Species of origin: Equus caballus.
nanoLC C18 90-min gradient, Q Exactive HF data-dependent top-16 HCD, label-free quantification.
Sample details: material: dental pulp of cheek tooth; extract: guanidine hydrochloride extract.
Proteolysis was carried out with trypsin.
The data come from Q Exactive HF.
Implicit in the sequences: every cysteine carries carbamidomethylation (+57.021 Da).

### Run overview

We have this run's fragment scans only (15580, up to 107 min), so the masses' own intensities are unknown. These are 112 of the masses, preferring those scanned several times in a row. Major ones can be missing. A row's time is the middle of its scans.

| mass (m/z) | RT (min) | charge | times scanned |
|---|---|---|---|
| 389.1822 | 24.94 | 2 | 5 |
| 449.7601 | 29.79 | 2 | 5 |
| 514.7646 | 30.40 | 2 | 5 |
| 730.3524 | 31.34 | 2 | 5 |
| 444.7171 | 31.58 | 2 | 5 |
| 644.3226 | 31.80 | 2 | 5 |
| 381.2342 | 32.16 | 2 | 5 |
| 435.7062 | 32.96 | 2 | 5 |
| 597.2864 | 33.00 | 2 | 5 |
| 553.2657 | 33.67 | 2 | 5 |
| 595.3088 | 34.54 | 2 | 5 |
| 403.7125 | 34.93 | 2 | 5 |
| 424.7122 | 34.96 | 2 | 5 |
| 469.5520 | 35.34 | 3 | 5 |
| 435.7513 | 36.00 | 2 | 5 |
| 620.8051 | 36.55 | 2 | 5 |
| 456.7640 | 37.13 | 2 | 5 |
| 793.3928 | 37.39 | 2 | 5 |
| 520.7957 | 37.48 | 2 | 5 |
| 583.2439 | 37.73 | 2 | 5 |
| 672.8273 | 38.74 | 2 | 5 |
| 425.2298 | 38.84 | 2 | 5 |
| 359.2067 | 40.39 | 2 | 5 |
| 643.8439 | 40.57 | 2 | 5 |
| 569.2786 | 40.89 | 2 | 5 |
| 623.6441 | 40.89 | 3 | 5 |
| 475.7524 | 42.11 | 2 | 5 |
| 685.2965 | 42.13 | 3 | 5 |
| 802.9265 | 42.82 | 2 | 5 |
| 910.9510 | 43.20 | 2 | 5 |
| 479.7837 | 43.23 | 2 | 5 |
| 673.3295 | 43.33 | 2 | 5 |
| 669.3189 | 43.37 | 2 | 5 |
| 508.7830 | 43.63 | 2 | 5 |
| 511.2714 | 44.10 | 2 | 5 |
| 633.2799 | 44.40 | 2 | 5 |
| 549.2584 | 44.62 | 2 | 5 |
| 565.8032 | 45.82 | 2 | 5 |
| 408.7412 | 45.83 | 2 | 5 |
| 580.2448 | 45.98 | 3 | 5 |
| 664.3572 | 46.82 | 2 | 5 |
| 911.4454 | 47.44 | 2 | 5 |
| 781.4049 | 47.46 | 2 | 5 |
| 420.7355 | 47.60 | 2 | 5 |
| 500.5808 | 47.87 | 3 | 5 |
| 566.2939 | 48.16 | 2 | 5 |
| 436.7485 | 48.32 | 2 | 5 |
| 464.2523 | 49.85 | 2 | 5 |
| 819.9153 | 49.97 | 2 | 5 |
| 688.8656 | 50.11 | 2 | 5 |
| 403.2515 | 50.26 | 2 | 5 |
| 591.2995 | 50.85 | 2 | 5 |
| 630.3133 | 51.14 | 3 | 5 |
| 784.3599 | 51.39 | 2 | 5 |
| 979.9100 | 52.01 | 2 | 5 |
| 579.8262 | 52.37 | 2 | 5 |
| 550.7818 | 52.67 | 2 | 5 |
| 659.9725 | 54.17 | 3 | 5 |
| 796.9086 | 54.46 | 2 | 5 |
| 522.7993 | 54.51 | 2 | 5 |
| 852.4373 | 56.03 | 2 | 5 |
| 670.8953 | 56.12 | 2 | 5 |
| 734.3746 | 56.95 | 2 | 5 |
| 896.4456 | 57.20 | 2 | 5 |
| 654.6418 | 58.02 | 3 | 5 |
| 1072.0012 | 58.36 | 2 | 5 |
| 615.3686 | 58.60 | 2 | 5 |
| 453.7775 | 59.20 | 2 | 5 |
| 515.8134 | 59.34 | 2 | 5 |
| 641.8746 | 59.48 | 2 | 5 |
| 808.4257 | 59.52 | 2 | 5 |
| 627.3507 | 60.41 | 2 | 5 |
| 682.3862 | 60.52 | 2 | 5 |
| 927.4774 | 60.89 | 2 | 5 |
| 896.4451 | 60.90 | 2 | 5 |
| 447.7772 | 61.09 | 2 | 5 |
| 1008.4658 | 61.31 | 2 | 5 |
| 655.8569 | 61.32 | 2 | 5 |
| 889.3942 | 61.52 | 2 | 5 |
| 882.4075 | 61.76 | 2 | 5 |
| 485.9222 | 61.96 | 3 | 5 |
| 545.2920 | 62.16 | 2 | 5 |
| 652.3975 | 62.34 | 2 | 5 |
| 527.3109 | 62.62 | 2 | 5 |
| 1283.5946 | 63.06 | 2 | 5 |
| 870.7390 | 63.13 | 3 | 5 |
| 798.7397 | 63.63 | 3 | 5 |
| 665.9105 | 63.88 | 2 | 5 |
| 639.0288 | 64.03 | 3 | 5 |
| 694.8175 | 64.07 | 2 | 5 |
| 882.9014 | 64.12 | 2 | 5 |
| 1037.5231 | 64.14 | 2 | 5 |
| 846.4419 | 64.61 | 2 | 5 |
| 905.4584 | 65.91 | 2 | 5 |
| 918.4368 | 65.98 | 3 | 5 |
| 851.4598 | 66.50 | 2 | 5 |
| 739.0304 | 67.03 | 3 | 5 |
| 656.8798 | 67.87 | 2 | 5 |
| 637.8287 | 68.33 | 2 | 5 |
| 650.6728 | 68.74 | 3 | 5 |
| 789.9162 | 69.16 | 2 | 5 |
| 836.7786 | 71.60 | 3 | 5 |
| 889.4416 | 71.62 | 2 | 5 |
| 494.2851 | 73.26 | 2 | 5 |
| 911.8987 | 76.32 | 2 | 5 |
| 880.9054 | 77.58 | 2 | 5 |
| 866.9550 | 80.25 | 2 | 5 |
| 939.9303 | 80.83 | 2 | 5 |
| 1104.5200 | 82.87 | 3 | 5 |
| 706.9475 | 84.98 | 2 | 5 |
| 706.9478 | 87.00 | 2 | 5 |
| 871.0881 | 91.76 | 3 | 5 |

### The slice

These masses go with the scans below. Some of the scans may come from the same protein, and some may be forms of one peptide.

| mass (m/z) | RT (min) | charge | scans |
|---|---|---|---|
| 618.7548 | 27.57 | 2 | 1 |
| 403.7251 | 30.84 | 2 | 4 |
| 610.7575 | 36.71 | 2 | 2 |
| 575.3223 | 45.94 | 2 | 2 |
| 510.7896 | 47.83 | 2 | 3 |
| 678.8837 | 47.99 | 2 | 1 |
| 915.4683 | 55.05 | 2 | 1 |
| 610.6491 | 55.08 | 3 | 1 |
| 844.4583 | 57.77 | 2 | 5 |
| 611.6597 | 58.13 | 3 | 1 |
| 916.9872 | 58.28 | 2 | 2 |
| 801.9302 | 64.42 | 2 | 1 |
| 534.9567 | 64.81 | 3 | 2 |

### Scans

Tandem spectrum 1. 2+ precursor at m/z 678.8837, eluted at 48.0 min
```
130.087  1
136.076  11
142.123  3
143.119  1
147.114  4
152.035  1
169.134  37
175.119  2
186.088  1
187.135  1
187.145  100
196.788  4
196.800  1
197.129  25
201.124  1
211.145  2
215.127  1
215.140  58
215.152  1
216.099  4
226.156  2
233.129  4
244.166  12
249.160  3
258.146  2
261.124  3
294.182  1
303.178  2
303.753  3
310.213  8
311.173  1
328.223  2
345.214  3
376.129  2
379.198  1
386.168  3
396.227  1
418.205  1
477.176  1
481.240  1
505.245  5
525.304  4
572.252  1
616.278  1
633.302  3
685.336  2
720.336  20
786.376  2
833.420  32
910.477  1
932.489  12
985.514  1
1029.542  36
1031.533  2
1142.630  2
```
First choice: TIIPVISQCTPK
Probability correct: 99%
Protein: Malate dehydrogenase (MDH2, F6TYW4)
Annotation: y1-NH3+ 130.09 | y1+ 147.11 | a2+ 187.15 | b2-H2O+ 197.13 | IS internal 201.12 | IP internal 211.15 | b2+ 215.14 | SQ internal 216.10 | y2-H2O+ 226.16 | y2+ 244.17 | b3-H2O+ 310.21 | b3+ 328.22 | y3+ 345.21 | SQC internal 376.13 | SQCT internal 477.18 | y4+ 505.25 | PVISQ internal 525.30 | y5-NH3+ 616.28 | y5+ 633.30 | PVISQC internal 685.34 | y6+ 720.34 | y7+ 833.42 | y8+ 932.49 | y9+ 1029.54 | y10+ 1142.63

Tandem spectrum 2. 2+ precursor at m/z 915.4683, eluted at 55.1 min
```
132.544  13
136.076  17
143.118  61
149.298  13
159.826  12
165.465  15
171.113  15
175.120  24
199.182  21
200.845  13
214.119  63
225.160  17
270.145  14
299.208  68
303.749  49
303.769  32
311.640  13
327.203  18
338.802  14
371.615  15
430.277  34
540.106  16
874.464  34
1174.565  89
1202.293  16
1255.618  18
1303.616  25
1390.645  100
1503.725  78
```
First choice: GVGIISEGNETVEDIAAR
Probability correct: 90%
Protein: Sodium/potassium-transporting ATPase subunit alpha-1 (ATP1A1, P18907)
Annotation: GI-CO internal 143.12 | GI internal 171.11 | y1+ 175.12 | b3+ 214.12 | a4+ 299.21 | b4+ 327.20 | y4+ 430.28 | y8+ 874.46 | y11+ 1174.57 | y12+ 1303.62 | y13+ 1390.65 | y14+ 1503.73

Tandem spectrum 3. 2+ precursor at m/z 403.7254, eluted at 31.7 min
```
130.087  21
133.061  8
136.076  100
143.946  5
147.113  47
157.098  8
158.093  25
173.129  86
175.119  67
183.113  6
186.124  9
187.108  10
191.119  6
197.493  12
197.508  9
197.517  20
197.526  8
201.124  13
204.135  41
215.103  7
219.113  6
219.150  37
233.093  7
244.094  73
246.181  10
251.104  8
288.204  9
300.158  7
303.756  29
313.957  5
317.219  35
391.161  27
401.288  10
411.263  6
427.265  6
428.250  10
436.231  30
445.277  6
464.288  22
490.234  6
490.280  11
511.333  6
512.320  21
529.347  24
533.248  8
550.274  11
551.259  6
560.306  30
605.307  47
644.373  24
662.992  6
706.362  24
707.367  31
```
First choice: VFDQIGK
Probability correct: 99%
Protein: Catalase (CAT, F7D854)
Annotation: y1-NH3+ 130.09 | y1+ 147.11 | y2-H2O+ 186.12 | y2-NH3+ 187.11 | y2+ 204.14 | a2+ 219.15 | y3+ 317.22 | FDQ internal 391.16 | y4-H2O+ 427.27 | y4-NH3+ 428.25 | y4+ 445.28 | b4+ 490.23 | y5+ 560.31 | y6+ 707.37

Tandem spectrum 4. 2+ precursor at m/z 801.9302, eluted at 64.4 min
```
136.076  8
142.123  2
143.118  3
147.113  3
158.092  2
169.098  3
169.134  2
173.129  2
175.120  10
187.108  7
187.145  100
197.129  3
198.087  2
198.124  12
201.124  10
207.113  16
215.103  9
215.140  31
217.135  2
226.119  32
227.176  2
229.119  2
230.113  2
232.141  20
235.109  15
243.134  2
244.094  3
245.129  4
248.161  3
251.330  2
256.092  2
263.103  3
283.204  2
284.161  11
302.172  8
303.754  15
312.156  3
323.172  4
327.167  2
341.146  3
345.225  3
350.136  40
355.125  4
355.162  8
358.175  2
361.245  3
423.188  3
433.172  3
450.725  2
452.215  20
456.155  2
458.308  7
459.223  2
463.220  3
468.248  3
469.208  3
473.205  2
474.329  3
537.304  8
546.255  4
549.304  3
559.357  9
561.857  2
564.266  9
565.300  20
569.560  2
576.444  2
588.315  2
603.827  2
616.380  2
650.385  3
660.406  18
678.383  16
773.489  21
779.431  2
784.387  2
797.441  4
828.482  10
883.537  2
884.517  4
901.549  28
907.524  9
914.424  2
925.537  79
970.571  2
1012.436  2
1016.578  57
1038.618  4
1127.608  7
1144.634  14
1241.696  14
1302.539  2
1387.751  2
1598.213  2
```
First choice: VDFPQDQLTTLIGR
Probability correct: 99%
Protein: Malate dehydrogenase (MDH2, F6TYW4)
Annotation: y1-NH3+ 158.09 | y1+ 175.12 | a2+ 187.11 | b2+ 215.10 | y2+ 232.14 | PQD internal 341.15 | y3+ 345.23 | y4+ 458.31 | b4+ 459.22 | PQDQ internal 469.21 | y5+ 559.36 | y6+ 660.41 | y7+ 773.49 | y8-H2O+ 883.54 | y8-NH3+ 884.52 | y8+ 901.55 | y9+ 1016.58 | y10-NH3+ 1127.61 | y10+ 1144.63 | y11+ 1241.70
Apparently also in the isolation window: TISFDIPPQEILTK (2+), giving y1+ 147.11 | b2+ 215.14 | y2+ 248.16 | b3+ 302.17 | y3+ 361.25 | y4+ 474.33 | b5+ 564.27 | y7+ 828.48 | y8+ 925.54 | y9+ 1038.62 | y12+ 1387.75

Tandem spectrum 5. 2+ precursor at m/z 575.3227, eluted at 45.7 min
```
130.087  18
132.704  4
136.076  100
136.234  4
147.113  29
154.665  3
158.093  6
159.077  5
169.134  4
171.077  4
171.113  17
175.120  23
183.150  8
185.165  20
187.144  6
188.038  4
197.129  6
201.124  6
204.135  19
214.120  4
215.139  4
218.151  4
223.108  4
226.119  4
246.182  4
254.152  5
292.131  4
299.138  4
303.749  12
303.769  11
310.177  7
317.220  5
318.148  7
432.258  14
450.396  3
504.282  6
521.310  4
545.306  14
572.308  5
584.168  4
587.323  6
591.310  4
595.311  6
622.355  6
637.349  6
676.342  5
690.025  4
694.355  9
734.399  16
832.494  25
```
First choice: IGM[+15.9949]PITFQVK
Probability correct: 99%
Protein: Integrin beta (ITGB2, A0A5F5PT22)
Annotation: y1-NH3+ 130.09 | y1+ 147.11 | b2+ 171.11 | y2+ 246.18 | b3-CH4SO+ 254.15 | b3+ 318.15 | y4-NH3+ 504.28 | y4+ 521.31 | PITFQ internal 587.32 | y5+ 622.36 | y7+ 832.49

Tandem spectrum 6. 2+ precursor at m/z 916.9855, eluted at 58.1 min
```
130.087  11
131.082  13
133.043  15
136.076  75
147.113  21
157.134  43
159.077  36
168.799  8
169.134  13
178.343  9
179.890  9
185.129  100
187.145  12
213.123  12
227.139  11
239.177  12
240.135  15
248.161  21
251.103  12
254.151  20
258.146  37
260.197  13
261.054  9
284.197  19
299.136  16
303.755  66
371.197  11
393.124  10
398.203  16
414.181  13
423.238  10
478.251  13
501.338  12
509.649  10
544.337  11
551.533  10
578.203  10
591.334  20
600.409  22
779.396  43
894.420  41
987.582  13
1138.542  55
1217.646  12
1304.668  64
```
First choice: SAVGTLSDDSSNVVQLIK
Probability correct: 99%
Protein: Integrin beta (ITGB2, A0A5F5PT22)
Annotation: y1-NH3+ 130.09 | a2+ 131.08 | y1+ 147.11 | b2+ 159.08 | b3-H2O+ 240.14 | b3+ 258.15 | y2+ 260.20 | b5-H2O+ 398.20 | y4+ 501.34 | y5+ 600.41 | y9+ 987.58 | y11+ 1217.65 | y12+ 1304.67
Apparently also in the isolation window: IAVYSCPFDGMITETK (2+), giving b2+ 185.13 | y2+ 248.16 | b3+ 284.20 | y4+ 478.25 | y5+ 591.33 | y7+ 779.40 | y8+ 894.42 | y10+ 1138.54

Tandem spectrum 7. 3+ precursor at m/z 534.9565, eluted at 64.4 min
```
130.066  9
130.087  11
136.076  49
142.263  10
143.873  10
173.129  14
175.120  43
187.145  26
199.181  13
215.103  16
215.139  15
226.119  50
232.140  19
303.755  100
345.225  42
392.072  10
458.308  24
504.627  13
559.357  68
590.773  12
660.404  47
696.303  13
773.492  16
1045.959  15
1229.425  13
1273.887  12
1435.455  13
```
Same neutral mass as scan 4, in a different charge state and at about the same time. Recurring here: that scan's b2+, y1+, y2+, y3+, y4+, y5+, y6+ and y7+.
First choice: VDFPQDQLTTLIGR
Probability correct: 99%
Protein: Malate dehydrogenase (MDH2, F6TYW4)
Annotation: y1+ 175.12 | LT-CO internal 187.15 | b2+ 215.10 | LT internal 215.14 | PQ internal 226.12 | y2+ 232.14 | y3+ 345.23 | y4+ 458.31 | y5+ 559.36 | y6+ 660.40 | y7+ 773.49

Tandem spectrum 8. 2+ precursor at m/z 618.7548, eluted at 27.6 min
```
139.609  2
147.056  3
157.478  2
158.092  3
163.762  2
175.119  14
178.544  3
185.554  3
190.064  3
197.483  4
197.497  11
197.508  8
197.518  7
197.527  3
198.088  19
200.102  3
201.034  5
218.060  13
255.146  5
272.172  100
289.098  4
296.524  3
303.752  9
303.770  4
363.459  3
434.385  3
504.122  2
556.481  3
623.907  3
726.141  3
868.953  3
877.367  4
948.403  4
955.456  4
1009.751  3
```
First choice: GCAADDIM[+15.9949]DPR
Probability correct: 99%
Protein: Integrin beta (ITGB2, A0A5F5PT22)
Annotation: y1-NH3+ 158.09 | y1+ 175.12 | a2+ 190.06 | b2+ 218.06 | y2-NH3+ 255.15 | y2+ 272.17 | b3+ 289.10 | y7+ 877.37 | y8+ 948.40 | y9-CH4SO+ 955.46

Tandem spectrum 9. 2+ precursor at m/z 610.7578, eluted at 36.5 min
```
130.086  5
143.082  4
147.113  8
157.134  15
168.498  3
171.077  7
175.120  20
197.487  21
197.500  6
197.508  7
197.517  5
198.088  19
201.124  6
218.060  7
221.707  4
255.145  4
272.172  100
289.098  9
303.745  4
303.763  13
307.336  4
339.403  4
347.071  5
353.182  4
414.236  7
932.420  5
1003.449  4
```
Against scan 8, this peptide measures about 15.99 Da lighter. The peaks in common include that scan's b2+, b3+, y1+ and y2+. Shifted by that mass: scan 8's y8+ to 932.42.
First choice: GCAADDIMDPR
Probability correct: 90%
Protein: Integrin beta (ITGB2, A0A5F5PT22)
Annotation: AA internal 143.08 | y1+ 175.12 | b2+ 218.06 | y2-NH3+ 255.15 | y2+ 272.17 | b3+ 289.10 | y8+ 932.42 | y9+ 1003.45

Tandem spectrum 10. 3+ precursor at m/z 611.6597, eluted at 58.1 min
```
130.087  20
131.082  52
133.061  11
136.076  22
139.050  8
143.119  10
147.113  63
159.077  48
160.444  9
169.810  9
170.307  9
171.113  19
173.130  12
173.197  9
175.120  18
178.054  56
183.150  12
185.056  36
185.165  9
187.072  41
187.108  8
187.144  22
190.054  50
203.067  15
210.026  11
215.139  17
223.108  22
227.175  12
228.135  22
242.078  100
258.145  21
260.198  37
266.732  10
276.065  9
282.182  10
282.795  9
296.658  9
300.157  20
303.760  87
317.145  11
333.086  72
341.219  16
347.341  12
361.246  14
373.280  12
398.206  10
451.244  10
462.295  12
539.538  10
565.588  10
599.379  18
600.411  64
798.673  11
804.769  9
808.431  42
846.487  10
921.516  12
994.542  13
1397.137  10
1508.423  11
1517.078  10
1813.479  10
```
The same neutral mass as scan 6, at another charge and at about the same time. Recurring here: scan 6's b2+, b3+, y1+, y2+ and y5+.
First choice: SAVGTLSDDSSNVVQLIK
Probability correct: 90%
Protein: Integrin beta (ITGB2, A0A5F5PT22)
Annotation: y1-NH3+ 130.09 | a2+ 131.08 | y1+ 147.11 | b2+ 159.08 | y3++ 187.14 | AVG internal 228.14 | b3+ 258.15 | y2+ 260.20 | VQL internal 341.22 | y3+ 373.28 | b5-H2O+ 398.21 | y5+ 600.41

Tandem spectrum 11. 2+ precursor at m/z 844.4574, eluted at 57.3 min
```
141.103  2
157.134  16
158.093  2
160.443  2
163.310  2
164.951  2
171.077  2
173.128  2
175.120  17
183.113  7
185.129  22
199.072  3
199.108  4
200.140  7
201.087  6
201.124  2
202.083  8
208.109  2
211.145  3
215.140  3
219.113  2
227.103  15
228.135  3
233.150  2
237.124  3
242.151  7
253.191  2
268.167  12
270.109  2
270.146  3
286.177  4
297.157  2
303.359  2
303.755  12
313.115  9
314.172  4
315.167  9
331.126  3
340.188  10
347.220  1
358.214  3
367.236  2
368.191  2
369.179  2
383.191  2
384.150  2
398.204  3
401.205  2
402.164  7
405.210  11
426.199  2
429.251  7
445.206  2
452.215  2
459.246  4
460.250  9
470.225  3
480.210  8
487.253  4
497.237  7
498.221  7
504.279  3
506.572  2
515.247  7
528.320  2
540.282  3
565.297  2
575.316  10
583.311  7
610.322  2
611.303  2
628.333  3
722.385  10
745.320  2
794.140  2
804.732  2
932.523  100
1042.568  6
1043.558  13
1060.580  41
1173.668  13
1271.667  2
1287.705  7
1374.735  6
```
First choice: LAESNIQPIFAVTER
Probability correct: 99%
Protein: Integrin beta (ITGB2, A0A5F5PT22)
Annotation: a2+ 157.13 | y1-NH3+ 158.09 | VT-CO internal 173.13 | y1+ 175.12 | VT-H2O internal 183.11 | b2+ 185.13 | NI-CO internal 200.14 | AE internal 201.09 | VT internal 201.12 | SN internal 202.08 | PI internal 211.15 | FA internal 219.11 | NI internal 228.14 | IQ internal 242.15 | a3+ 286.18 | SNI-H2O internal 297.16 | ESN-H2O internal 313.12 | b3+ 314.17 | SNI internal 315.17 | ESN internal 331.13 | PIF internal 358.21 | b4-H2O+ 383.19 | b4+ 401.21 | AESN internal 402.16 | y3+ 405.21 | PIFA internal 429.25 | y4-NH3+ 487.25 | b5-H2O+ 497.24 | b5-NH3+ 498.22 | y4+ 504.28 | b5+ 515.25 | PIFAV internal 528.32 | y5+ 575.32 | b6-H2O+ 610.32 | b6-NH3+ 611.30 | b6+ 628.33 | y6+ 722.39 | y8+ 932.52 | y9-H2O+ 1042.57 | y9-NH3+ 1043.56 | y9+ 1060.58 | y10+ 1173.67 | y11+ 1287.71 | y12+ 1374.74

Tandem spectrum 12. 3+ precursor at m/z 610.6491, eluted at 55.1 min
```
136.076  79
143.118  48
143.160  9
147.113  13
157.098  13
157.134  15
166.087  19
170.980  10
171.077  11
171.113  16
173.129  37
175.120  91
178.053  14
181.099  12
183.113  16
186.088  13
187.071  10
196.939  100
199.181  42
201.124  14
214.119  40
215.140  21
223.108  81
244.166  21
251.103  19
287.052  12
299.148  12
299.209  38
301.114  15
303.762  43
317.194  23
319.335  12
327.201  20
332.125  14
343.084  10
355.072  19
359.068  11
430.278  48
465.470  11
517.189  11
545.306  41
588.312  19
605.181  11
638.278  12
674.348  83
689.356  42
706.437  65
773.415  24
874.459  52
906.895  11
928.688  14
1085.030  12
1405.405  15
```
Same neutral mass as scan 2, at another charge and at about the same time. Shared peaks include scan 2's b3+, b4+, y1+, y4+ and y8+.
First choice: GVGIISEGNETVEDIAAR
Probability correct: 99%
Protein: Sodium/potassium-transporting ATPase subunit alpha-1 (ATP1A1, P18907)
Annotation: b2+ 157.10 | y1+ 175.12 | b3+ 214.12 | a4+ 299.21 | EGN internal 301.11 | y3+ 317.19 | b4+ 327.20 | y4+ 430.28 | y5+ 545.31 | y6+ 674.35 | y7+ 773.42 | y8+ 874.46

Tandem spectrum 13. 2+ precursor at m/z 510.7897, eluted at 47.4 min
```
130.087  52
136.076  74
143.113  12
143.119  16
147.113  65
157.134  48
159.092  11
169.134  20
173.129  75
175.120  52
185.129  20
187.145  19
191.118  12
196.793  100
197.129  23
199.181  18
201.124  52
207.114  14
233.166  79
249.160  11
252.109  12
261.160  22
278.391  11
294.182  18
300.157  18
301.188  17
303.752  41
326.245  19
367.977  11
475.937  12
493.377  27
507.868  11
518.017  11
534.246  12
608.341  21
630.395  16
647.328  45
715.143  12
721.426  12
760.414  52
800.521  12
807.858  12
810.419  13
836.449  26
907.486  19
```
First choice: IADLGVASFK
Probability correct: 85%
Not ruled out: IFIIQACR - 5%
The evidence is split between these peptides.
Protein: Receptor-interacting serine/threonine-protein kinase 1 (RIPK1, F6RUM0)
Annotation for the leading candidate: y1-NH3+ 130.09 | y1+ 147.11 | a2+ 157.13 | b2+ 185.13 | y2+ 294.18 | b3+ 300.16 | y6+ 608.34 | y7+ 721.43 | y8+ 836.45 | y9+ 907.49

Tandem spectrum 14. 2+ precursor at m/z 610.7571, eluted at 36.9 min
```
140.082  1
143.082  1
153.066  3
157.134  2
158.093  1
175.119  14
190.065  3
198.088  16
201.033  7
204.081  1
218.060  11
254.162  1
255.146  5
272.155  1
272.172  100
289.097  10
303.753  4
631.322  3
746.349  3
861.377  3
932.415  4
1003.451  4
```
Same precursor as scan 9 and at about the same time. The peaks in common include scan 9's b2+, b3+, y1+, y2+, y8+ and y9+.
First choice: GCAADDIMDPR
Probability correct: 99%
Protein: Integrin beta (ITGB2, A0A5F5PT22)
Annotation: AA internal 143.08 | y1-NH3+ 158.09 | y1+ 175.12 | a2+ 190.07 | b2+ 218.06 | y2-H2O+ 254.16 | y2-NH3+ 255.15 | y2+ 272.17 | b3+ 289.10 | y5+ 631.32 | y6+ 746.35 | y7+ 861.38 | y8+ 932.42 | y9+ 1003.45

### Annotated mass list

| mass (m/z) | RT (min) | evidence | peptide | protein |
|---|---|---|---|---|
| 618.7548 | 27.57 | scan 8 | GCAADDIM[+15.9949]DPR | ITGB2 |
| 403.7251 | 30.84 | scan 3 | VFDQIGK | CAT |
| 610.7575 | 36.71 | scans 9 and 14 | GCAADDIMDPR | ITGB2 |
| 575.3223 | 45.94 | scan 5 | IGM[+15.9949]PITFQVK | ITGB2 |
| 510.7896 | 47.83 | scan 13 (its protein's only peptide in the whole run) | IADLGVASFK | RIPK1 (rests on one peptide) |
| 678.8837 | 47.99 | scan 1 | TIIPVISQCTPK | MDH2 |
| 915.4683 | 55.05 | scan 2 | GVGIISEGNETVEDIAAR | ATP1A1 |
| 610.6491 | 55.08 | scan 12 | GVGIISEGNETVEDIAAR | ATP1A1 |
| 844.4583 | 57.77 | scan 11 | LAESNIQPIFAVTER | ITGB2 |
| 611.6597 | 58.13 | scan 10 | SAVGTLSDDSSNVVQLIK | ITGB2 |
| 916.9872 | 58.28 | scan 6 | SAVGTLSDDSSNVVQLIK | ITGB2 |
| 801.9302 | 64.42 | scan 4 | VDFPQDQLTTLIGR | MDH2 |
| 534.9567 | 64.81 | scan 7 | VDFPQDQLTTLIGR | MDH2 |

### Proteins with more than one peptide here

- Scans 1, 4 and 7: 2 peptides of Malate dehydrogenase (MDH2, F6TYW4). These scans cover residues 204-229 of its 338 residues.
- Scans 5, 6, 8, 9, 10, 11 and 14: 4 peptides of Integrin beta (ITGB2, A0A5F5PT22). These scans cover residues 173-183, 412-426, 441-458 and 506-515 of its 871 residues.